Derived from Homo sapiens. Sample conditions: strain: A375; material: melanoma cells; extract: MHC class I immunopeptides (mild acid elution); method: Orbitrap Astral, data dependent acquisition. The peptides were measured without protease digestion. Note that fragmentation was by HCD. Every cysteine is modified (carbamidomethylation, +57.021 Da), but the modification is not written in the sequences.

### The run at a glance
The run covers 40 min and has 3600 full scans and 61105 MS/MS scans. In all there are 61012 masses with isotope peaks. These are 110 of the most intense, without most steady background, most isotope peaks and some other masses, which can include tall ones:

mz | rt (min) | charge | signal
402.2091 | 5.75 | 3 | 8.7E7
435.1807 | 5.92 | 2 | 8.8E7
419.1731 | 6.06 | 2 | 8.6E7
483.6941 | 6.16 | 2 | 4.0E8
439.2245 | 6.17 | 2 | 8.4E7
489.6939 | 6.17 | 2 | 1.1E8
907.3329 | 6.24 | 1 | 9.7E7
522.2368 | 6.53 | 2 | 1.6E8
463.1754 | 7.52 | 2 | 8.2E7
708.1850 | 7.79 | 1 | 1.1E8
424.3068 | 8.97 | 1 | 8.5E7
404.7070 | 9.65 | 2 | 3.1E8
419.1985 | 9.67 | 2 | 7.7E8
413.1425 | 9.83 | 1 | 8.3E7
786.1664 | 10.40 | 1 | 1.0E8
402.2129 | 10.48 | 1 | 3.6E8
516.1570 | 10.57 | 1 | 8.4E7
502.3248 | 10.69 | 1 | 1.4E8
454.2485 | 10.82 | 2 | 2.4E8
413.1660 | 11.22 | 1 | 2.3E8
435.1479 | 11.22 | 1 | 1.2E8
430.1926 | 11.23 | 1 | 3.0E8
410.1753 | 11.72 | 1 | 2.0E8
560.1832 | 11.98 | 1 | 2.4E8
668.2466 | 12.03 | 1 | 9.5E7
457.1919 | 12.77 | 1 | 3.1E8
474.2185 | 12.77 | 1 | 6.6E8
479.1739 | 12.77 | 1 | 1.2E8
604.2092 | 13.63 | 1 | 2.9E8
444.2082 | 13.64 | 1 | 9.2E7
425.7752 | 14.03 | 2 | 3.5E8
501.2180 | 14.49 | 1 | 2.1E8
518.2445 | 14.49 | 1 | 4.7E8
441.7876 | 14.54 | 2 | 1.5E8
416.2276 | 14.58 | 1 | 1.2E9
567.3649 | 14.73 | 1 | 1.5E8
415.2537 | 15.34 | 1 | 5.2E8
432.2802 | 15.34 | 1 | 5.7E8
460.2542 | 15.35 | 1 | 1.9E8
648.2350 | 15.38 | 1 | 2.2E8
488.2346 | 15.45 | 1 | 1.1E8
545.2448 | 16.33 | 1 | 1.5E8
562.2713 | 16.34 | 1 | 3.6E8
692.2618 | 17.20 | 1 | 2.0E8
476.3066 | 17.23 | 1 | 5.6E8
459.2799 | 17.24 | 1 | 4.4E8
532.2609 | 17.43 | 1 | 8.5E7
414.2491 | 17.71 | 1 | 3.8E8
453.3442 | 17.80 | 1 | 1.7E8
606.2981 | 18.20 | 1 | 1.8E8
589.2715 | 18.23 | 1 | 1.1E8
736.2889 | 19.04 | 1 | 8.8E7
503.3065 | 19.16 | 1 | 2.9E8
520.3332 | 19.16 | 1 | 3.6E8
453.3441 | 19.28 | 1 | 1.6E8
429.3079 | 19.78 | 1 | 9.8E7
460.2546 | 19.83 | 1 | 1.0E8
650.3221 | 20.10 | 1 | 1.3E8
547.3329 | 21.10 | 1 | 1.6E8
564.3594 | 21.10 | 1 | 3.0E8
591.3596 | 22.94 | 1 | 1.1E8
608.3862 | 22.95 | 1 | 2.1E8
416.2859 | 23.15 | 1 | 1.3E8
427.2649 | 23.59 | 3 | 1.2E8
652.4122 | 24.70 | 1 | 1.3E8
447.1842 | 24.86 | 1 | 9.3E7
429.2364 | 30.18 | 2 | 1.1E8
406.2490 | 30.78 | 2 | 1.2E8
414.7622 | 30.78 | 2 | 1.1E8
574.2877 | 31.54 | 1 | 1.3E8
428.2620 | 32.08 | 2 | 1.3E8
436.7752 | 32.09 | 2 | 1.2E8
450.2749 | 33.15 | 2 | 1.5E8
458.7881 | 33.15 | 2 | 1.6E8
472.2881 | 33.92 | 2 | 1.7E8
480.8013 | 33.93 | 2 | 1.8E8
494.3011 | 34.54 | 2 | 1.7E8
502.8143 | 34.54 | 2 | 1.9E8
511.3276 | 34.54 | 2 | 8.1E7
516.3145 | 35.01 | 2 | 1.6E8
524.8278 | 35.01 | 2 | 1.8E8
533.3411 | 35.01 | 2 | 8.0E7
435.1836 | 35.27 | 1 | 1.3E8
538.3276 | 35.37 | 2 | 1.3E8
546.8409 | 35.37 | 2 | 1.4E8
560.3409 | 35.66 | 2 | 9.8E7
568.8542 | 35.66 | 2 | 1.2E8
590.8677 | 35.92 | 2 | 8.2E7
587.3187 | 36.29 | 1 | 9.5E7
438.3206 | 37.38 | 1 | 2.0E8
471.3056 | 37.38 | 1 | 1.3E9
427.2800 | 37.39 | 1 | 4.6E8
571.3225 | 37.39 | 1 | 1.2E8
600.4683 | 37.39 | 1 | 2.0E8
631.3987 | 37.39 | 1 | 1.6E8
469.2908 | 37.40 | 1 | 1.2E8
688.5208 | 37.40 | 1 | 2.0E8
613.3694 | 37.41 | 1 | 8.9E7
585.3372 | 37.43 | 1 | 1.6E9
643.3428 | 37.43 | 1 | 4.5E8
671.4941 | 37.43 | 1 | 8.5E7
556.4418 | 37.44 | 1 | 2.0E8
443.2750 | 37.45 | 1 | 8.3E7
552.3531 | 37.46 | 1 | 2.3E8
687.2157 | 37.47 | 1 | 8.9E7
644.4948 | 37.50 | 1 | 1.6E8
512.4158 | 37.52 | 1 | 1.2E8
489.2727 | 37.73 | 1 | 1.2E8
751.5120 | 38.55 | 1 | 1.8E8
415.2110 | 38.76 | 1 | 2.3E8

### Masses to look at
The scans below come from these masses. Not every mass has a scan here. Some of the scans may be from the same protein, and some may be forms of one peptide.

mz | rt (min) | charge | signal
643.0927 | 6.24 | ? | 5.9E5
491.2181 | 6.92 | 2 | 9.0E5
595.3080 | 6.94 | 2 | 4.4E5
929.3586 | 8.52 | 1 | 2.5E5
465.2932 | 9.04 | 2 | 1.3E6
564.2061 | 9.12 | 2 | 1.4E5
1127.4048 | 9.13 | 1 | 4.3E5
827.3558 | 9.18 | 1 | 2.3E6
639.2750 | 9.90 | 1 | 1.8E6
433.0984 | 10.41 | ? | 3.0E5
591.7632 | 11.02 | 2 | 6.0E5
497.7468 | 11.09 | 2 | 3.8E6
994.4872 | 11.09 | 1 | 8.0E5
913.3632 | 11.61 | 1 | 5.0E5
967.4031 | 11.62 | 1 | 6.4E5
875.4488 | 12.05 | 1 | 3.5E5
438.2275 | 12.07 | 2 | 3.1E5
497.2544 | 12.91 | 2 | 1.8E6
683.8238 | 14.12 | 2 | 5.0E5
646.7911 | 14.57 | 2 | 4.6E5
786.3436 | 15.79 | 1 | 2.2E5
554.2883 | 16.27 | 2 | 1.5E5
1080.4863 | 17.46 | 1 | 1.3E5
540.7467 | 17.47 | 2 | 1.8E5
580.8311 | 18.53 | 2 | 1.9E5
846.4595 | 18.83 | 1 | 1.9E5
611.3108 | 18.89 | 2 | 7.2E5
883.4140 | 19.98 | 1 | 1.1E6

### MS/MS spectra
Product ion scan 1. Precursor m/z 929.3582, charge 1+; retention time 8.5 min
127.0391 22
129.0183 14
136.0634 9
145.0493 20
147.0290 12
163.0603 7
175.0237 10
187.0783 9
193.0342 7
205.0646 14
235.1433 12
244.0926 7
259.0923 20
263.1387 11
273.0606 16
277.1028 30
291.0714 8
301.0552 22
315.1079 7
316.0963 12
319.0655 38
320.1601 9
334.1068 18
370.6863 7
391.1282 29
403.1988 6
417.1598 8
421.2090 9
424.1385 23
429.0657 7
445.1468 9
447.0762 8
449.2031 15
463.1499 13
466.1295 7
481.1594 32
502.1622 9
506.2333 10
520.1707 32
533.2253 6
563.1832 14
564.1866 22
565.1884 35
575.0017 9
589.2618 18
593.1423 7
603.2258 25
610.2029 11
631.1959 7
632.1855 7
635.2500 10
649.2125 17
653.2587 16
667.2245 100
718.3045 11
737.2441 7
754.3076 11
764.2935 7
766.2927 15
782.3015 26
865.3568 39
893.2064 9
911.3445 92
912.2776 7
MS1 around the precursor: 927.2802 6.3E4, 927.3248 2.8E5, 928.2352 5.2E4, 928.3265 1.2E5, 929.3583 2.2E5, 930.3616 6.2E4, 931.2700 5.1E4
Peaks accounted for:
205.0646	internal GM[Oxidation]
235.1433	a2
244.0926	internal GEG
259.0923	y2-H2O
263.1387	b2
277.1028	y2
316.0963	internal EGM[Oxidation]-H2O
320.1601	b3
334.1068	internal EGM[Oxidation]
391.1282	internal GEGM[Oxidation]
417.1598	y4-CH4SO
421.2090	a4
424.1385	y3
449.2031	b4
463.1499	y4-H2O
481.1594	y4
589.2618	b6-CH4SO
603.2258	y6-CH4SO
610.2029	y5
635.2500	b6-H2O
649.2125	y6-H2O
653.2587	b6
667.2245	y6
718.3045	b7-CH4SO
754.3076	a7
764.2935	b7-H2O
766.2927	y7
782.3015	b7
865.3568	p-CH4SO
911.3445	p-H2O
Best candidate: YVGEGM[Oxidation]EE
ID confidence: firm
Lower-ranked matches: nothing close
Source protein: Tubulin alpha-1A chain (TUBA1A, Q71U36) (or a close relative)

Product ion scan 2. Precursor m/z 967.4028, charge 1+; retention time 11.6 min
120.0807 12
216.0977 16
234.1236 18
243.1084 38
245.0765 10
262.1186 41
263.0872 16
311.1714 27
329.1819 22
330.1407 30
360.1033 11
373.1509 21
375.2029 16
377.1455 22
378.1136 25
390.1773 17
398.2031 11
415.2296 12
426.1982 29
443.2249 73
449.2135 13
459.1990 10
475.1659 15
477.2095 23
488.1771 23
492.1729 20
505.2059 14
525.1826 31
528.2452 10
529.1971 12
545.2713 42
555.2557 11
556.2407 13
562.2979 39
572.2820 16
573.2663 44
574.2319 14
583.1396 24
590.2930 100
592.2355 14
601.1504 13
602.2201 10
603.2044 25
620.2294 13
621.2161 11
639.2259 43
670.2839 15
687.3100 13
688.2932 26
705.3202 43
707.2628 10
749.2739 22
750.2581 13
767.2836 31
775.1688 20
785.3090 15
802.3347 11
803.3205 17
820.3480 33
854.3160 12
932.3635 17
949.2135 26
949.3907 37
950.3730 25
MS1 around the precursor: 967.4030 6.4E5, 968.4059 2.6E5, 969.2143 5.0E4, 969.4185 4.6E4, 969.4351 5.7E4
Peaks accounted for:
120.0807	F immonium
216.0977	internal SQ
234.1236	internal NF-CO
243.1084	internal QN
245.0765	y2-H2O
262.1186	internal NF
263.0872	y2
329.1819	b3
330.1407	internal SQN
360.1033	y3-H2O
377.1455	internal NFD
378.1136	y3
390.1773	internal QNF
415.2296	a4
426.1982	b4-NH3
443.2249	b4
477.2095	internal SQNF
492.1729	internal NFDD
505.2059	internal QNFD
525.1826	y4
562.2979	a5
572.2820	b5-H2O
573.2663	b5-NH3
590.2930	b5
621.2161	y5-H2O
639.2259	y5
687.3100	b6-H2O
688.2932	b6-NH3
705.3202	b6
749.2739	y6-H2O
750.2581	y6-NH3
767.2836	y6
802.3347	b7-H2O
803.3205	b7-NH3
820.3480	b7
854.3160	y7
949.3907	p-H2O
950.3730	p-NH3
Best candidate: LSQNFDDE
ID confidence: firm
Lower-ranked matches: nothing close
Source protein: UV excision repair protein RAD23 homolog A (RAD23A, P54725)

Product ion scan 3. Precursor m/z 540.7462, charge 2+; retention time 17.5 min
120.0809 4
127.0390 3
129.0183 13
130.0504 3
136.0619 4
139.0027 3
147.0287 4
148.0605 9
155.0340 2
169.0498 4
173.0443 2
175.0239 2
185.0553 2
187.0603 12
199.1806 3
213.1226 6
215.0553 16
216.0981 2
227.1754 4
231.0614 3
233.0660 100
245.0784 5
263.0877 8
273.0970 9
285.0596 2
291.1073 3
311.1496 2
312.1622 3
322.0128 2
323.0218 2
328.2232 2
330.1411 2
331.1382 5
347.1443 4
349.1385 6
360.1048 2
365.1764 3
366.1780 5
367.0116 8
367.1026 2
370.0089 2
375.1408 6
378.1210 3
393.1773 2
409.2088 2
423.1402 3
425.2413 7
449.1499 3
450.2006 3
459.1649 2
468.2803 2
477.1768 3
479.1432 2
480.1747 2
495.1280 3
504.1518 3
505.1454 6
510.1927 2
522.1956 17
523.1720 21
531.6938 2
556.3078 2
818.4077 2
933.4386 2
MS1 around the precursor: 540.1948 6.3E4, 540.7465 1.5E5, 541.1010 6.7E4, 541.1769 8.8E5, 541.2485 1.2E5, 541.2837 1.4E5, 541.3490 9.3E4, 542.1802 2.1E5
Compared with scan 2, the neutral mass is about 113.08 Da heavier. The peaks in common include scan 2's y2 and y3. Shifted by that mass: that scan's b4 to 556.3078 (b5 here), b6 to 818.4077 (b7 here), b7 to 933.4386 (b8 here).
Peaks accounted for:
120.0809	F immonium
130.0504	y1-H2O
148.0605	y1
199.1806	a2
227.1754	b2
245.0784	y2-H2O
263.0877	y2
360.1048	y3-H2O
378.1210	y3
425.2413	b4-NH3
556.3078	b5
818.4077	b7
933.4386	b8
Best candidate: LLSQNFDDE
ID confidence: good
Lower-ranked matches: nothing close
Source protein: UV excision repair protein RAD23 homolog A (RAD23A, P54725)

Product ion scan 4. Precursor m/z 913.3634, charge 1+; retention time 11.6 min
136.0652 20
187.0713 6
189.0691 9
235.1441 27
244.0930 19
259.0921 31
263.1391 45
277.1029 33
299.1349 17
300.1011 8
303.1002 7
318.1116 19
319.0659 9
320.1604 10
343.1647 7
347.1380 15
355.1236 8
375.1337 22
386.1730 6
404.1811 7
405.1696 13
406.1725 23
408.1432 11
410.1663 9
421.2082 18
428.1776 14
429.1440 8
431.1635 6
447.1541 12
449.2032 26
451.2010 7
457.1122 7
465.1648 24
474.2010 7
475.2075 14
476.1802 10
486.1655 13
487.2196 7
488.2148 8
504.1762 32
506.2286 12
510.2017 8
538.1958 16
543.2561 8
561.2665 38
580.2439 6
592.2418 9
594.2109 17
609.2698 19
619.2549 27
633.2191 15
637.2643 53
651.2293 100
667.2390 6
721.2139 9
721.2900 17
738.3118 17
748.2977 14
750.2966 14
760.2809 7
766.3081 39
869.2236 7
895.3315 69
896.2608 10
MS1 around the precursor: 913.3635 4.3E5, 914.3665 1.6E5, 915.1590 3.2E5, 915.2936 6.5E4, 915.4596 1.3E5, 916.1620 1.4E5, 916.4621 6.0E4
Against scan 1, the neutral mass is about 15.99 Da lighter. Recurring here: that scan's b2, b3, b4 and y2. Shifted by that mass: scan 1's b6 to 637.2643, b7 to 766.3081, y3 to 408.1432, y4 to 465.1648, y5 to 594.2109.
Peaks accounted for:
187.0713	internal GE
189.0691	internal GM
235.1441	a2
244.0930	internal GEG
259.0921	y2-H2O
263.1391	b2
277.1029	y2
300.1011	internal EGM-H2O
318.1116	internal EGM
320.1604	b3
343.1647	internal VGEG
375.1337	internal GEGM
408.1432	y3
421.2082	a4
447.1541	y4-H2O
449.2032	b4
465.1648	y4
488.2148	b5-H2O
506.2286	b5
594.2109	y5
609.2698	a6
619.2549	b6-H2O
633.2191	y6-H2O
637.2643	b6
651.2293	y6
738.3118	a7
748.2977	b7-H2O
750.2966	y7
766.3081	b7
Best candidate: YVGEGMEE
ID confidence: firm
Lower-ranked matches: nothing close
Source protein: Tubulin alpha-1A chain (TUBA1A, Q71U36) (or a close relative)

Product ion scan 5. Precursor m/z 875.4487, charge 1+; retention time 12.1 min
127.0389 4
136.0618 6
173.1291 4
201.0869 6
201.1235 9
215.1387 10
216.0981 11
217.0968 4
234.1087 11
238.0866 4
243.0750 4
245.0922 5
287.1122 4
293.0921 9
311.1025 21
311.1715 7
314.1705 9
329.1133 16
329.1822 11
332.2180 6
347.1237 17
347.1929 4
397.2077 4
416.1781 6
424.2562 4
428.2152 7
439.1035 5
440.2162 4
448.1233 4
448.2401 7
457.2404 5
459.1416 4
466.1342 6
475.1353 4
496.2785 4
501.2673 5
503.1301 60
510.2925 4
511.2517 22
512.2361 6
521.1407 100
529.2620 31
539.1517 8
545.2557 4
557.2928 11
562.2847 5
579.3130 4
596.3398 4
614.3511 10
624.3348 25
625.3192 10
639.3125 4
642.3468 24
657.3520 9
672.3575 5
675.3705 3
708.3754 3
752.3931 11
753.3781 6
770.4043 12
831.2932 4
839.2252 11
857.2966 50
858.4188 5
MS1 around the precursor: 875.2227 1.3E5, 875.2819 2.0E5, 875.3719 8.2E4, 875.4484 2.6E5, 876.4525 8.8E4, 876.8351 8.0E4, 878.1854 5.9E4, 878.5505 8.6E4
Peaks accounted for:
201.0869	b2
216.0981	y2-H2O
234.1087	y2
314.1705	b3
329.1822	y3-H2O
347.1929	y3
428.2152	b4
448.2401	y4
457.2404	internal NTLQ
501.2673	a5
511.2517	b5-H2O
512.2361	b5-NH3
529.2620	b5
545.2557	y5-NH3
562.2847	y5
614.3511	a6
624.3348	b6-H2O
625.3192	b6-NH3
642.3468	b6
657.3520	y6-H2O
675.3705	y6
752.3931	b7-H2O
753.3781	b7-NH3
770.4043	b7
858.4188	p-NH3
Best candidate: AEINTLQS
ID confidence: firm
Lower-ranked matches: nothing close
Source protein: Vitamin D-binding protein (GC, Q3MHN5, Bos taurus), a common contaminant

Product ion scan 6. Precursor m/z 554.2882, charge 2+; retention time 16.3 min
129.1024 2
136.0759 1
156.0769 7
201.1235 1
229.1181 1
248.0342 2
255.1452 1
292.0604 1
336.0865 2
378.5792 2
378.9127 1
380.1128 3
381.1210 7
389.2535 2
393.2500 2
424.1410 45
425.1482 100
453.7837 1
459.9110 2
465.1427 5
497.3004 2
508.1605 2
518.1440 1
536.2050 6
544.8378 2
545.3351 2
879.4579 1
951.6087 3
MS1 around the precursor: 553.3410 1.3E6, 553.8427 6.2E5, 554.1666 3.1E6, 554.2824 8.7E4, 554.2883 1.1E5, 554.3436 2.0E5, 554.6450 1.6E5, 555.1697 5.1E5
Peaks accounted for:
136.0759	Y immonium
201.1235	a2
229.1181	b2
879.4579	y7
Best candidate: LDIERPTYT
ID confidence: tentative
Lower-ranked matches: nothing close
Source protein: Tubulin alpha-1A chain (TUBA1A, Q71U36) (or a close relative), if the peptide is right

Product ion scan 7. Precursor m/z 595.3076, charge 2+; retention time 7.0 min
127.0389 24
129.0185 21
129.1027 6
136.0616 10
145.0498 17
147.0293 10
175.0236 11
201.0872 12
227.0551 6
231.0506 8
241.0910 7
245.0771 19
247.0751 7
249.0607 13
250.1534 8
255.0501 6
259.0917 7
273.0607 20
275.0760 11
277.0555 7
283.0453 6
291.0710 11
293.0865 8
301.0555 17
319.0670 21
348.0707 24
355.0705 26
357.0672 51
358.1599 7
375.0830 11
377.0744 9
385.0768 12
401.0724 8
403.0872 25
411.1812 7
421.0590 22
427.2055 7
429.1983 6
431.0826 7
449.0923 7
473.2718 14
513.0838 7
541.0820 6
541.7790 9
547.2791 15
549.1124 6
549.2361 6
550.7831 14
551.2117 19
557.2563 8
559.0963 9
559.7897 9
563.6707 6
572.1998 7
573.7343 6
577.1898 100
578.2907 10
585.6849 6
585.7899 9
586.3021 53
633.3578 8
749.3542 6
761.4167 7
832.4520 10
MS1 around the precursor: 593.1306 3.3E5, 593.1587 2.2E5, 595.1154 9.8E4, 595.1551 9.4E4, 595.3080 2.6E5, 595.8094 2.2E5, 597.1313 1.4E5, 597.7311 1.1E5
Peaks accounted for:
201.0872	y2-H2O
245.0771	b2
358.1599	b3
429.1983	b4
473.2718	y9++
541.7790	b10-H2O++
550.7831	b10++
557.2563	b5
586.3021	p-H2O++
633.3578	y6
761.4167	y7
832.4520	y8
Best candidate: EDIAQKSKAEA
ID confidence: firm
Lower-ranked matches: nothing close
Source protein: Keratin, type II cytoskeletal 1 (KRT1, P04264) (or a close relative)

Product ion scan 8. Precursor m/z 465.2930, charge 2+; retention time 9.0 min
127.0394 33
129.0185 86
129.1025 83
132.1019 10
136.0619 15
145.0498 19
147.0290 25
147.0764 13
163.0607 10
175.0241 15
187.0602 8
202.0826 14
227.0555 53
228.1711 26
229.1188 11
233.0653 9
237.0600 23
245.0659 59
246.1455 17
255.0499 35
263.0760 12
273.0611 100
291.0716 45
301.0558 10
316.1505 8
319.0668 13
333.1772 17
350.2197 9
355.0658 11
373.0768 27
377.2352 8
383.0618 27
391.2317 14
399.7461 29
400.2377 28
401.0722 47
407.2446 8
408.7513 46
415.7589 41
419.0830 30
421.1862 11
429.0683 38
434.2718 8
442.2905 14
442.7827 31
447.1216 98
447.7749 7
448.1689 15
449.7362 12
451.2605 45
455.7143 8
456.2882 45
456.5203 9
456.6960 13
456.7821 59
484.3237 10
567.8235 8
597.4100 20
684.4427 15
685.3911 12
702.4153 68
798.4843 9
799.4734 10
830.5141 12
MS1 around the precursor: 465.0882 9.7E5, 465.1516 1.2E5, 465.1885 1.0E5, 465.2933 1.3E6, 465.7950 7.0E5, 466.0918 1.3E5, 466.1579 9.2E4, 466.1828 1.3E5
Peaks accounted for:
132.1019	y1
228.1711	b2
229.1188	y2-NH3
246.1455	y2
316.1505	y3-NH3
333.1772	y3
391.2317	b7-NH3++
399.7461	b7++
407.2446	y7-NH3++
415.7589	y7++
456.2882	p-H2O++
456.7821	p-NH3++
484.3237	b4
597.4100	b5
684.4427	b6
685.3911	y6-NH3
702.4153	y6
798.4843	b7
830.5141	y7
Best candidate: VKKQISNL
ID confidence: firm
Lower-ranked matches: nothing close
Source protein: Keratin, type II cytoskeletal 1 (KRT1, P04264) (or a close relative)

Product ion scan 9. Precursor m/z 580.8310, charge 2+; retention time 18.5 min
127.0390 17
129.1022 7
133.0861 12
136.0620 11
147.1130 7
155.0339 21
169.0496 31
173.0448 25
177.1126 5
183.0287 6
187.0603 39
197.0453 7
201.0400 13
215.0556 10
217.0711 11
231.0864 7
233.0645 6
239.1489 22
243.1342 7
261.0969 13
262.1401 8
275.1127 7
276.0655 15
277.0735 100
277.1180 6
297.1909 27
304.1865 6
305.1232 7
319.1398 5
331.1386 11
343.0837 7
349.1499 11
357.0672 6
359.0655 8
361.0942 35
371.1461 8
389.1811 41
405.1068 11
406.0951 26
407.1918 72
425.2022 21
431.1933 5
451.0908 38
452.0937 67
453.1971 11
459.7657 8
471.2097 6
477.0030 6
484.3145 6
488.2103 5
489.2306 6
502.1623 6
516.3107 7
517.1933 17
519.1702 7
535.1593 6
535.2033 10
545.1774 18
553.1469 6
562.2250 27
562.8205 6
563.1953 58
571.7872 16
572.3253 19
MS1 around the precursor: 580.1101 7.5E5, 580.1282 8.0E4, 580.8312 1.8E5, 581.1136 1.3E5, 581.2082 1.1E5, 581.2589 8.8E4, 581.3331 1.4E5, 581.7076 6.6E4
Peaks accounted for:
129.1022	y1-H2O
147.1130	y1
243.1342	b2
262.1401	y2
459.7657	y8++
516.3107	y9++
Best candidate: [Acetyl]-SLSNKLTLDK
ID confidence: fair
Lower-ranked matches: nothing close
Source protein: Phosphoglycerate kinase 1 (PGK1, P00558), if the peptide is right

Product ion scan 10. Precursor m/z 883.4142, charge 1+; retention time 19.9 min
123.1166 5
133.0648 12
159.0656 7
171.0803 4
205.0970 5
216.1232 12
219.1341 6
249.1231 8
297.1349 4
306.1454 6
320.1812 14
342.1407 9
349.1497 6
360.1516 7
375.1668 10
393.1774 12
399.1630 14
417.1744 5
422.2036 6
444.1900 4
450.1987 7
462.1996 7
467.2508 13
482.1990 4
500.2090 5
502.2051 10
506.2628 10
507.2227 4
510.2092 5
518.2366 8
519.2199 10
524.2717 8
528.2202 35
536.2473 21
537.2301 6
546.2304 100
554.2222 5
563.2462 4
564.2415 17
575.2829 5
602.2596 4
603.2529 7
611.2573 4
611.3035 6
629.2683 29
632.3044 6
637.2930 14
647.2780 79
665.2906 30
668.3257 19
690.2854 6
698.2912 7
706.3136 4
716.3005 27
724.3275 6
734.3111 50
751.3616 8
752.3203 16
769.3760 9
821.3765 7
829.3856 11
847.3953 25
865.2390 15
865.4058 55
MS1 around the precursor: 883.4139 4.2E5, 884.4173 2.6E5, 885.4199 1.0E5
Peaks accounted for:
205.0970	internal GF
219.1341	y2
249.1231	internal FT
306.1454	internal GFT
320.1812	y3
342.1407	b5-H2O
349.1497	internal GSGF
360.1516	b5
393.1774	internal SGFT
399.1630	b6-H2O
417.1744	b6
467.2508	y4
506.2628	y5-H2O
524.2717	y5
536.2473	a7
546.2304	b7-H2O
564.2415	b7
611.3035	y6
637.2930	a8
647.2780	b8-H2O
665.2906	b8
668.3257	y7
724.3275	a9
734.3111	b9-H2O
751.3616	y8-H2O
752.3203	b9
769.3760	y8
865.4058	p-H2O
Best candidate: GGTGSGFTSL
ID confidence: firm
Lower-ranked matches: nothing close
Source protein: Tubulin alpha-1A chain (TUBA1A, Q71U36) (or a close relative)

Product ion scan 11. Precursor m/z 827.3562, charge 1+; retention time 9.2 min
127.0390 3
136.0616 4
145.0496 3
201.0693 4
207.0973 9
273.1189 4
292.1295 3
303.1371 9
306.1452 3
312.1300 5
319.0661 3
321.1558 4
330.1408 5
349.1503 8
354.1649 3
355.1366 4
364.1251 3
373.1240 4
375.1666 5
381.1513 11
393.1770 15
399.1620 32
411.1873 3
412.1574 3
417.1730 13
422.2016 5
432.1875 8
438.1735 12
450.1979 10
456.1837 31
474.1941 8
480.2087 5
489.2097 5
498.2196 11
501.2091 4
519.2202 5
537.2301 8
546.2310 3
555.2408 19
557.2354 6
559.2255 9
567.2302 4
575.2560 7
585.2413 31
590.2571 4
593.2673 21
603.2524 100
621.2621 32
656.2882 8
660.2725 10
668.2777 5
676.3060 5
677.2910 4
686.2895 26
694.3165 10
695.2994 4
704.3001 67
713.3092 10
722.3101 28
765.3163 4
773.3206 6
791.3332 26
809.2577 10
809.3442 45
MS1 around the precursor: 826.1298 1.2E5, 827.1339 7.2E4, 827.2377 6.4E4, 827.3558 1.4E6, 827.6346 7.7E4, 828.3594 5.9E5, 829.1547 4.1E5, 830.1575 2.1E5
Peaks accounted for:
207.0973	y2
273.1189	b4
292.1295	internal SGF
306.1452	internal GFT
312.1300	b5-H2O
330.1408	b5
349.1503	internal GSGF
354.1649	y3
393.1770	y4-H2O
399.1620	b6-H2O
411.1873	y4
417.1730	b6
456.1837	b7-H2O
474.1941	b7
480.2087	y5-H2O
498.2196	y5
537.2301	y6-H2O
555.2408	y6
593.2673	a8
603.2524	b8-H2O
621.2621	b8
656.2882	y7
694.3165	a9
695.2994	y8-H2O
704.3001	b9-H2O
713.3092	y8
722.3101	b9
809.3442	p-H2O
Best candidate: GGGTGSGFTS
ID confidence: firm
Lower-ranked matches: nothing close
Source protein: Tubulin alpha-1A chain (TUBA1A, Q71U36) (or a close relative)

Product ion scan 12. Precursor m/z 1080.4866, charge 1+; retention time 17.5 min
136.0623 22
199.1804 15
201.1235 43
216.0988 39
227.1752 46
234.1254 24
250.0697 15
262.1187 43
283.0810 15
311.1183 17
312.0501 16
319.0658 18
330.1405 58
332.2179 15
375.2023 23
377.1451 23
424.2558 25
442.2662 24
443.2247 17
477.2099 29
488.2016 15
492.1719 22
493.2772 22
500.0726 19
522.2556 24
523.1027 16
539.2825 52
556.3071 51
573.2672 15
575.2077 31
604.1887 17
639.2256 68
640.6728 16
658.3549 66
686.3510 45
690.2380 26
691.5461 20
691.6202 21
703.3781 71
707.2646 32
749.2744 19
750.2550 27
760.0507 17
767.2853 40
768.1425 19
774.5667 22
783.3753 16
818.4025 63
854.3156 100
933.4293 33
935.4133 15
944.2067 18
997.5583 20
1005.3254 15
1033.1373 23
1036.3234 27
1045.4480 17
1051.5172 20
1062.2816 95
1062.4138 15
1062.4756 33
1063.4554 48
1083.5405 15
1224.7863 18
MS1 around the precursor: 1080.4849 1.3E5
Same neutral mass as scan 3, in a different charge state and at about the same time. The peaks in common include scan 3's b2, b5, b7 and b8.
Peaks accounted for:
199.1804	a2
227.1752	b2
330.1405	internal SQN
377.1451	internal NFD
424.2558	b4-H2O
442.2662	b4
443.2247	internal LSQN
477.2099	internal SQNF
492.1719	internal NFDD
539.2825	b5-NH3
556.3071	b5
639.2256	y5
686.3510	b6-NH3
703.3781	b6
749.2744	y6-H2O
750.2550	y6-NH3
767.2853	y6
818.4025	b7
854.3156	y7
933.4293	b8
1062.4756	p-H2O
1063.4554	p-NH3
Best candidate: LLSQNFDDE
ID confidence: firm
Lower-ranked matches: nothing close
Source protein: UV excision repair protein RAD23 homolog A (RAD23A, P54725)

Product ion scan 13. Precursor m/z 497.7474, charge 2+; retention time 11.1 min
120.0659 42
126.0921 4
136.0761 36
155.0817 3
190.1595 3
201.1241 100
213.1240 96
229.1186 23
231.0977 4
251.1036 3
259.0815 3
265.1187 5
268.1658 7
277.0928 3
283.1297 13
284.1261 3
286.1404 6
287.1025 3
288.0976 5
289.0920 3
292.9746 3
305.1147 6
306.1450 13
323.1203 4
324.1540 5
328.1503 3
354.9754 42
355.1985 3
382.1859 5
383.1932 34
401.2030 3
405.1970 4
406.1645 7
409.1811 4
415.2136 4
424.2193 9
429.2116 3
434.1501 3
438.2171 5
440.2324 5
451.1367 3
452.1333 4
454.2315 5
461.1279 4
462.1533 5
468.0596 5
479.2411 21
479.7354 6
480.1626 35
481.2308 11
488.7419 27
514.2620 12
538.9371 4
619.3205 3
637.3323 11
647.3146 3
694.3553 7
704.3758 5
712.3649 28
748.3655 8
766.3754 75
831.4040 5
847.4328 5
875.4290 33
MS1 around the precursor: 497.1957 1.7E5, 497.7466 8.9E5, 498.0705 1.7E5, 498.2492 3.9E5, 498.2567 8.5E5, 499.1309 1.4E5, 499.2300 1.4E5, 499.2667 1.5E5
Peaks accounted for:
120.0659	y1
136.0761	Y immonium
201.1241	a2
229.1186	b2
265.1187	y2-H2O
283.1297	y2
429.2116	b7-H2O++
438.2171	b7++
440.2324	y7++
481.2308	y4
488.7419	p-H2O++
514.2620	b4
619.3205	y5-H2O
637.3323	y5
694.3553	b6-H2O
712.3649	b6
748.3655	y6-H2O
766.3754	y6
847.4328	a7
875.4290	b7
Best candidate: DIERPTYT
ID confidence: firm
Lower-ranked matches: nothing close
Source protein: Tubulin alpha-1A chain (TUBA1A, Q71U36) (or a close relative)

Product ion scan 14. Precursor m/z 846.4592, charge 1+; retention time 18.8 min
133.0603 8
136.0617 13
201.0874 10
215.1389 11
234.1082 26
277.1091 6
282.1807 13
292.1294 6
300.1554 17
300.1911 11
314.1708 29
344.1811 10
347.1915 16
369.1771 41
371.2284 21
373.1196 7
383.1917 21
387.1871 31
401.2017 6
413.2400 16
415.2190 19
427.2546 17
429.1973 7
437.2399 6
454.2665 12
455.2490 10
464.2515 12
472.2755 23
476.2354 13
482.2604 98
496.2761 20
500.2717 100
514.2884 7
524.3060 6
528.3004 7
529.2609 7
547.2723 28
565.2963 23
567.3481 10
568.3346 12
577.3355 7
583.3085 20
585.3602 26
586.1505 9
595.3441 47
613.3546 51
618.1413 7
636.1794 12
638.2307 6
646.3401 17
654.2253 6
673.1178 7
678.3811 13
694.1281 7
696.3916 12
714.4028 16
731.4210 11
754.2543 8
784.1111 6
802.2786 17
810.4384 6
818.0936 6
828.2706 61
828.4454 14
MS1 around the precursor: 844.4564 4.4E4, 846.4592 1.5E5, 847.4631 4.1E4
Peaks accounted for:
133.0603	y1
201.0874	internal AE
215.1389	internal IT
234.1082	y2
300.1554	internal VAE
300.1911	b3
314.1708	internal AEI
344.1811	internal EIT
347.1915	y3
371.2284	b4
387.1871	internal SVAE
413.2400	internal VAEI
415.2190	internal AEIT
472.2755	a5
476.2354	y4
482.2604	b5-H2O
500.2717	b5
529.2609	y5-H2O
547.2723	y5
585.3602	a6
595.3441	b6-H2O
613.3546	b6
646.3401	y6
696.3916	b7-H2O
714.4028	b7
828.4454	p-H2O
Best candidate: LSVAEITN
ID confidence: firm
Lower-ranked matches: nothing close
Source protein: Tubulin alpha-1A chain (TUBA1A, Q71U36) (or a close relative)

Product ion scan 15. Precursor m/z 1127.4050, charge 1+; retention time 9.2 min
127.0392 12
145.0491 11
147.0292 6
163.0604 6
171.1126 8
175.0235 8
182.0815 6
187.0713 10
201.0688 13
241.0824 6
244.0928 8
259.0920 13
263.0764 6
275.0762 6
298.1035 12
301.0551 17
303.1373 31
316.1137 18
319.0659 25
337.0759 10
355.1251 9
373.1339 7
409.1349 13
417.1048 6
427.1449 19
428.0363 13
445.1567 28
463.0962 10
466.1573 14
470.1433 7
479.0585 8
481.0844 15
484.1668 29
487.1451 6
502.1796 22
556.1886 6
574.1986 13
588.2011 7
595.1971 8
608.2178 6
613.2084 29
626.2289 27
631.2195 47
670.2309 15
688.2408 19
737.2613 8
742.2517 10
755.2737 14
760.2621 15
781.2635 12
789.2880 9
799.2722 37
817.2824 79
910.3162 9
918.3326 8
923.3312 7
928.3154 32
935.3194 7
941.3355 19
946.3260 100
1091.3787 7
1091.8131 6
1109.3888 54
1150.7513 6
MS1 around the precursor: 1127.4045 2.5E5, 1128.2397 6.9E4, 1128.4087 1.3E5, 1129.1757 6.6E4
Peaks accounted for:
182.0815	y1
187.0713	b2
241.0824	internal EE-H2O
244.0928	b3
259.0920	internal EE
298.1035	internal EGE-H2O
316.1137	internal EGE
373.1339	b4
445.1567	internal EGEE
484.1668	b5-H2O
502.1796	b5
608.2178	y5-H2O
613.2084	b6-H2O
626.2289	y5
631.2195	b6
670.2309	b7-H2O
688.2408	b7
737.2613	y6-H2O
755.2737	y6
789.2880	a8
799.2722	b8-H2O
817.2824	b8
918.3326	a9
923.3312	y8-H2O
928.3154	b9-H2O
941.3355	y8
946.3260	b9
1109.3888	p-H2O
Best candidate: GEGEEEGEEY
ID confidence: firm
Lower-ranked matches: nothing close
Source protein: Tubulin alpha-1A chain (TUBA1A, Q71U36) (or a close relative)

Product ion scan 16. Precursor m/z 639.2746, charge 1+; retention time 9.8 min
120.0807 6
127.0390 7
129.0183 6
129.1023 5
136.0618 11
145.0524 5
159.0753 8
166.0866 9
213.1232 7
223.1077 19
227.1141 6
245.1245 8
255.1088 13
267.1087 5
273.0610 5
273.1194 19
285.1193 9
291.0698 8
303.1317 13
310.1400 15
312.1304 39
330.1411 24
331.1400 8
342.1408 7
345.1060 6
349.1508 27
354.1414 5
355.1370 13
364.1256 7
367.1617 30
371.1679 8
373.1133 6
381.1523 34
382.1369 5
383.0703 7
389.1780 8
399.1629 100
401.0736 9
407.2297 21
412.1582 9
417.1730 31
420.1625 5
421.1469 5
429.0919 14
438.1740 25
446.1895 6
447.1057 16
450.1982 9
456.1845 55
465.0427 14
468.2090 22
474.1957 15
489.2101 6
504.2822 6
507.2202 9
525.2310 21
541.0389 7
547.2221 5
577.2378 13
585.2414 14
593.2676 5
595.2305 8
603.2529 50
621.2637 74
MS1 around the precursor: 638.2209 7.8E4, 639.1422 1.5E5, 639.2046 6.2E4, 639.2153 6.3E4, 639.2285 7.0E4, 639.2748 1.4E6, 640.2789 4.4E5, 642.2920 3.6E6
Relative to scan 11, the neutral mass is about 188.08 Da lighter. Recurring here: that scan's b4, b5, b6 and b7. Shifted by that mass: that scan's y3 to 166.0866 (y1 here), y4 to 223.1077 (y2 here), y5 to 310.1400 (y3 here), y6 to 367.1617 (y4 here), y7 to 468.2090 (y5 here).
Peaks accounted for:
120.0807	F immonium
159.0753	internal GT
166.0866	y1
223.1077	y2
245.1245	a4
255.1088	b4-H2O
273.1194	b4
303.1317	internal GTGS
310.1400	y3
312.1304	b5-H2O
330.1411	b5
331.1400	b5 iso1
349.1508	y4-H2O
367.1617	y4
389.1780	a6
399.1629	b6-H2O
417.1730	b6
450.1982	y5-H2O
456.1845	b7-H2O
468.2090	y5
474.1957	b7
507.2202	y6-H2O
525.2310	y6
621.2637	p-H2O
Best candidate: GGGTGSGF
ID confidence: firm
Lower-ranked matches: nothing close
Source protein: Tubulin alpha-1A chain (TUBA1A, Q71U36) (or a close relative)

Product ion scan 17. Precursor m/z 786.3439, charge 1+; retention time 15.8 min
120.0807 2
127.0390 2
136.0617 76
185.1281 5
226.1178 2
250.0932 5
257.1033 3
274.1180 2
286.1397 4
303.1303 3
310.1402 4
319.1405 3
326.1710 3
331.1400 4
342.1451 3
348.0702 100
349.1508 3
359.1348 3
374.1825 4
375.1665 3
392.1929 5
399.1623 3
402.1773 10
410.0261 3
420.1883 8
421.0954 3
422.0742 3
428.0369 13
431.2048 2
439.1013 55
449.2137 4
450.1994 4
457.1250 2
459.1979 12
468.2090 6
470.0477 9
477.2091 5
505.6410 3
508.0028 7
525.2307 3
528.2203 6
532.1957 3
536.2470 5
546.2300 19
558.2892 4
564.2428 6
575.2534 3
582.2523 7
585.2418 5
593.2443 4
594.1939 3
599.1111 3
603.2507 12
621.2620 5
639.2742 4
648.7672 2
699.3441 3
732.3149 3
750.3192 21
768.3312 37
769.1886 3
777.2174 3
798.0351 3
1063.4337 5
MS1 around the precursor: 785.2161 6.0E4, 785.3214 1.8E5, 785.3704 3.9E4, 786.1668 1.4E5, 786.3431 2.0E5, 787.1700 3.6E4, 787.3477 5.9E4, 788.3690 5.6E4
Compared with scan 16, this peptide measures about 147.07 Da heavier. Shared peaks include that scan's y3, y5 and y6. Shifted by that mass: scan 16's b4 to 420.1883 (b5 here), b5 to 477.2091 (b6 here), b6 to 564.2428 (b7 here), b7 to 621.2620 (b8 here).
Peaks accounted for:
120.0807	F immonium
303.1303	internal GTGS
310.1402	y3
319.1405	b4
349.1508	y4-H2O
392.1929	a5
402.1773	b5-H2O
420.1883	b5
449.2137	a6
450.1994	y5-H2O
459.1979	b6-H2O
468.2090	y5
477.2091	b6
525.2307	y6
536.2470	a7
546.2300	b7-H2O
564.2428	b7
582.2523	y7
603.2507	b8-H2O
621.2620	b8
639.2742	y8
768.3312	p-H2O
Best candidate: FGGGTGSGF
ID confidence: firm
Lower-ranked matches: nothing close
Source protein: Tubulin alpha-1A chain (TUBA1A, Q71U36) (or a close relative)

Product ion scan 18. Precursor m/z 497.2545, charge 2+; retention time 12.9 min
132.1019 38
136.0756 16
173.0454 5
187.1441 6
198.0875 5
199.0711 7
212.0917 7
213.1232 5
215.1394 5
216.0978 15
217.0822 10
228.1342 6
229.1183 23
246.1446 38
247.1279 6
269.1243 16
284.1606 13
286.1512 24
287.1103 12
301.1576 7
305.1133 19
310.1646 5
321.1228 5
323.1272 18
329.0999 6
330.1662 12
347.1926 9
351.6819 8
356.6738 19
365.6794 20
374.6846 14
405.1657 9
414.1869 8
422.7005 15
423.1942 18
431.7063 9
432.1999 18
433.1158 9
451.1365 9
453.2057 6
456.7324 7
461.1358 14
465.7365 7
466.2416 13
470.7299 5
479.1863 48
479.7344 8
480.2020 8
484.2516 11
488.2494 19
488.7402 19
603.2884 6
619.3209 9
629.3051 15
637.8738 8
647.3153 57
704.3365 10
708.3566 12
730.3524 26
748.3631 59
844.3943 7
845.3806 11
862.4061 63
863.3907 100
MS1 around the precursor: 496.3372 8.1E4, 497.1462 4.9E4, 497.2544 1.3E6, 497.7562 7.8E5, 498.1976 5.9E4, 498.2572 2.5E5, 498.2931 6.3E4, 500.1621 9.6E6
Peaks accounted for:
132.1019	y1
136.0756	Y immonium
198.0875	internal TN-H2O
216.0978	internal TN
228.1342	y2-H2O
229.1183	y2-NH3
246.1446	y2
269.1243	b2-NH3
286.1512	b2
330.1662	y3-NH3
347.1926	y3
365.6794	b6-H2O++
374.6846	b6++
422.7005	b7-H2O++
423.1942	b7-NH3++
431.7063	b7++
466.2416	b4-H2O
480.2020	internal TYTN
484.2516	b4
488.2494	p-H2O++
488.7402	p-NH3++
619.3209	a5
629.3051	b5-H2O
647.3153	b5
708.3566	y6
730.3524	b6-H2O
748.3631	b6
844.3943	b7-H2O
845.3806	b7-NH3
862.4061	b7
Best candidate: ERPTYTNL
ID confidence: firm
Lower-ranked matches: nothing close
Source protein: Tubulin alpha-1A chain (TUBA1A, Q71U36) (or a close relative)

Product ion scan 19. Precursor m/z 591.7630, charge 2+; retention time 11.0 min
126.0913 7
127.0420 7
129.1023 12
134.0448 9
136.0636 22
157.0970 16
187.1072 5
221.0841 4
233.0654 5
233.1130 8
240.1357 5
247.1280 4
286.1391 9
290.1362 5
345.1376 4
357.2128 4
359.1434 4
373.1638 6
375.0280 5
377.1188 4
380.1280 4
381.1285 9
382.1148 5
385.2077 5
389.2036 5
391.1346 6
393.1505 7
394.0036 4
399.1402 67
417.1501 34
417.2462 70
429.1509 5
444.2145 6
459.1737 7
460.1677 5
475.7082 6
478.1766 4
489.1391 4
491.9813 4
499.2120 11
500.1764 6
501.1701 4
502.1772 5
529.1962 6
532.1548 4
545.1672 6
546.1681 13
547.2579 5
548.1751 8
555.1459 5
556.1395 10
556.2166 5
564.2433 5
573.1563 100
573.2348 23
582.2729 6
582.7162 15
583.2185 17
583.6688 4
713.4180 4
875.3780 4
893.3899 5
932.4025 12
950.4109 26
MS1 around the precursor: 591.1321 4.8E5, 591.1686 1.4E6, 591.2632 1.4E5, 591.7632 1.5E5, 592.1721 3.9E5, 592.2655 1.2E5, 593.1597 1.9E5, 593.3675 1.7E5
Peaks accounted for:
134.0448	y1
233.1130	y2
240.1357	b2-H2O
290.1362	y3
389.2036	y4
475.7082	b8++
875.3780	b7-H2O
893.3899	b7
932.4025	b8-H2O
950.4109	b8
Best candidate: EKDYEEVGVD
ID confidence: good
Lower-ranked matches: nothing close
Source protein: Tubulin alpha-1A chain (TUBA1A, Q71U36) (or a close relative)

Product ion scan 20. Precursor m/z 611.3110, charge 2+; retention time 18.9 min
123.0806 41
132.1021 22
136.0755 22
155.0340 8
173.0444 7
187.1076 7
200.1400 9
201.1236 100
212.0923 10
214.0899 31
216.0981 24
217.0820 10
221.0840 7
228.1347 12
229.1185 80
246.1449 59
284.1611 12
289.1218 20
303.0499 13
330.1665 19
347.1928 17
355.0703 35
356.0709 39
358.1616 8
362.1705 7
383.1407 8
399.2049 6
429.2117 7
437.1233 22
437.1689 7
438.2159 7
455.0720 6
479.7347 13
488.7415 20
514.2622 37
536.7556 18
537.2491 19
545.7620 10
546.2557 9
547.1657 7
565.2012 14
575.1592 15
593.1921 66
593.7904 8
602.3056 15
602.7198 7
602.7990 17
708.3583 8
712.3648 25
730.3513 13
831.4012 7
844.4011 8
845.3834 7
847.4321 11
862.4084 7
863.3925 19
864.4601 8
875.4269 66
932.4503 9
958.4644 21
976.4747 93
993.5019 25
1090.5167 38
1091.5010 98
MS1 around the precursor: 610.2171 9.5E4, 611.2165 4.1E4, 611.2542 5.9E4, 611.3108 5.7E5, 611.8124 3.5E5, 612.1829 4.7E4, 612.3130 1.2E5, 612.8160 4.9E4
Relative to scan 13, the neutral mass is about 227.13 Da heavier. Shared peaks include scan 13's b2, b4, b6, b7 and b7++. Moved by the same mass: that scan's y1 to 347.1928 (y3 here), y4 to 708.3583 (y6 here), y5 to 864.4601 (y7 here), y6 to 993.5019 (y8 here).
Peaks accounted for:
132.1021	y1
136.0755	Y immonium
201.1236	a2
216.0981	internal TN
228.1347	y2-H2O
229.1185	b2
246.1449	y2
330.1665	a3
347.1928	y3
358.1616	b3
362.1705	internal PTY
429.2117	b7-H2O++
438.2159	b7++
479.7347	b8-H2O++
488.7415	b8++
514.2622	b4
536.7556	b9-H2O++
537.2491	b9-NH3++
545.7620	b9++
546.2557	b9++ iso1
602.3056	p-H2O++
602.7990	p-NH3++
708.3583	y6
712.3648	b6
847.4321	y7-NH3
864.4601	y7
875.4269	b7
958.4644	b8-H2O
976.4747	b8
993.5019	y8
1090.5167	b9
Best candidate: DIERPTYTNL
ID confidence: firm
Lower-ranked matches: nothing close
Source protein: Tubulin alpha-1A chain (TUBA1A, Q71U36) (or a close relative)

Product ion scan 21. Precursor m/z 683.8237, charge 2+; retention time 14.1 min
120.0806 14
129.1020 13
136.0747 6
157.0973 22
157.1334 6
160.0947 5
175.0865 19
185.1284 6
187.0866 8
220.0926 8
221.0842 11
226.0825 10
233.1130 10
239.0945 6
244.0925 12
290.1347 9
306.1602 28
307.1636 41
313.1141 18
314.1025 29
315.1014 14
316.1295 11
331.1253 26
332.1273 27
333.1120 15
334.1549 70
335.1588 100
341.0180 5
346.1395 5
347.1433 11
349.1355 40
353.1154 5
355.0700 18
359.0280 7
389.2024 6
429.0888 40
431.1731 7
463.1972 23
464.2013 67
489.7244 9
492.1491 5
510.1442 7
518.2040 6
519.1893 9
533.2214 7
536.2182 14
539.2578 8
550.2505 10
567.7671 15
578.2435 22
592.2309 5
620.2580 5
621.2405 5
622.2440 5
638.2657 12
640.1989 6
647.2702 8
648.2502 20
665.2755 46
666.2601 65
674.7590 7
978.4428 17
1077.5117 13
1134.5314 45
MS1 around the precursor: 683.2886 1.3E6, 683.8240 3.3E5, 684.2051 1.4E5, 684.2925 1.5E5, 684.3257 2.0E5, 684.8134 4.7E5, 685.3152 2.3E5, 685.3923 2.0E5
Compared with scan 19, this peptide measures about 184.12 Da heavier. Shared peaks include scan 19's y2, y3 and y4. Shifted by that mass, divided by the ion's charge: that scan's b7 to 1077.5117 (b9 here), b8 to 1134.5314 (b10 here), b8++ to 567.7671 (b10++ here).
Peaks accounted for:
136.0747	Y immonium
157.1334	a2
185.1284	b2
233.1130	y2
290.1347	y3
389.2024	y4
489.7244	b8++
539.2578	b9++
567.7671	b10++
978.4428	b8
1077.5117	b9
1134.5314	b10
Best candidate: ALEKDYEEVGVD
ID confidence: good
Lower-ranked matches: nothing close
Source protein: Tubulin alpha-1A chain (TUBA1A, Q71U36) (or a close relative)

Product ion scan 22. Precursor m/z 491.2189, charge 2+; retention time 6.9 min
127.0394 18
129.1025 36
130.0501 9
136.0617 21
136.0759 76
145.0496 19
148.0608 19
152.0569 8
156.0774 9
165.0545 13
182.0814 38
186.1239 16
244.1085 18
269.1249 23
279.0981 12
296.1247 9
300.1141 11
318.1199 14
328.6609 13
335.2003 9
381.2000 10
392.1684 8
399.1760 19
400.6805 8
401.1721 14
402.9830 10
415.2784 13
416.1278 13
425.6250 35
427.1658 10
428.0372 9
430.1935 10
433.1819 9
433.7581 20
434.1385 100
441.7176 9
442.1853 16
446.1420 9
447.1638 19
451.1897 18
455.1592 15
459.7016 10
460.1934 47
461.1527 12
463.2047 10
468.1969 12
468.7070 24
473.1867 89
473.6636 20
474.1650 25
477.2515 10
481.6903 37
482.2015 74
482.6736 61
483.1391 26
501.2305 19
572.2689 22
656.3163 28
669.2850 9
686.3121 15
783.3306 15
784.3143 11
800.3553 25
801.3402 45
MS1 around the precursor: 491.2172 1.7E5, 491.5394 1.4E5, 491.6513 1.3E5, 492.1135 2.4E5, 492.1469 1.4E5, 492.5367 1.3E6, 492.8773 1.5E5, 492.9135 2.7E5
Peaks accounted for:
136.0759	Y immonium
182.0814	y1
186.1239	b2
279.0981	y2-NH3
296.1247	y2
392.1684	b8-NH3++
400.6805	b8++
430.1935	b4
501.2305	b5
572.2689	b6
669.2850	b7-NH3
686.3121	b7
783.3306	b8-NH3
800.3553	b8
Best candidate: GKEDAANNY
ID confidence: firm
Lower-ranked matches: nothing close
Source protein: Tubulin alpha-1A chain (TUBA1A, Q71U36) (or a close relative)

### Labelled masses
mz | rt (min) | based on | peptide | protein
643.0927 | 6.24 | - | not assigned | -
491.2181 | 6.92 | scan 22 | GKEDAANNY | TUBA1A (or a close relative)
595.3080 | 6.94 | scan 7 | EDIAQKSKAEA | KRT1 (or a close relative)
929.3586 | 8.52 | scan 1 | YVGEGM[Oxidation]EE | TUBA1A (or a close relative)
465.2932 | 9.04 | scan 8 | VKKQISNL | KRT1 (or a close relative)
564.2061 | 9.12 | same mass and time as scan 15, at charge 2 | GEGEEEGEEY | TUBA1A (or a close relative)
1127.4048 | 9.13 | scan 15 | GEGEEEGEEY | TUBA1A (or a close relative)
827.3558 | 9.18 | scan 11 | GGGTGSGFTS | TUBA1A (or a close relative)
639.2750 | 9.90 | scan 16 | GGGTGSGF | TUBA1A (or a close relative)
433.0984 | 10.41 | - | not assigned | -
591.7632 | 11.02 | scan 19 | EKDYEEVGVD | TUBA1A (or a close relative)
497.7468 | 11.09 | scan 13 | DIERPTYT | TUBA1A (or a close relative)
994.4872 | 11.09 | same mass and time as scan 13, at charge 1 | DIERPTYT | TUBA1A (or a close relative)
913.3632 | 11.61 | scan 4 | YVGEGMEE | TUBA1A (or a close relative)
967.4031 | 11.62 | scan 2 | LSQNFDDE | RAD23A
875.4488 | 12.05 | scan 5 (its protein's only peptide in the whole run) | AEINTLQS | GC of Bos taurus, a contaminant (rests on one peptide)
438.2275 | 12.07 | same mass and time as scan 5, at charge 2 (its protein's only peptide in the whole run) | AEINTLQS | GC of Bos taurus, a contaminant (rests on one peptide)
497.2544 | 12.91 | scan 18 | ERPTYTNL | TUBA1A (or a close relative)
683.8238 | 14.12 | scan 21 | ALEKDYEEVGVD | TUBA1A (or a close relative)
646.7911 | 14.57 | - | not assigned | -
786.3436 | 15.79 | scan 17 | FGGGTGSGF | TUBA1A (or a close relative)
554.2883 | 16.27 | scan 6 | LDIERPTYT (uncertain) | TUBA1A (or a close relative), if the peptide is right
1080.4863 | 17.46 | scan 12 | LLSQNFDDE | RAD23A
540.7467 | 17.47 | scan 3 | LLSQNFDDE | RAD23A
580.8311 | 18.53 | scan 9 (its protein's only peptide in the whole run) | [Acetyl]-SLSNKLTLDK (uncertain) | PGK1, if the peptide is right (rests on one peptide)
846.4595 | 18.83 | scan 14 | LSVAEITN | TUBA1A (or a close relative)
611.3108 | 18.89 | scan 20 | DIERPTYTNL | TUBA1A (or a close relative)
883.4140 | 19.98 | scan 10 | GGTGSGFTSL | TUBA1A (or a close relative)

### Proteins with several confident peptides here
- Scans 1, 4, 10, 11, 13, 14, 15, 16, 17, 18, 19, 20, 21 and 22: 13 peptides of Tubulin alpha-1A chain (TUBA1A, Q71U36). These scans cover residues 95-103, 141-152, 218-227, 286-293, 408-415, 427-438 and 442-451 of its 451 residues. Each could also come from a close relative. Scan 6 may belong here too.
- Scans 2, 3 and 12: 2 peptides of UV excision repair protein RAD23 homolog A (RAD23A, P54725). These scans cover residues 355-363 of its 363 residues.
- Scans 7 and 8: 2 peptides of Keratin, type II cytoskeletal 1 (KRT1, P04264). These scans cover residues 359-369 and 415-422 of its 644 residues.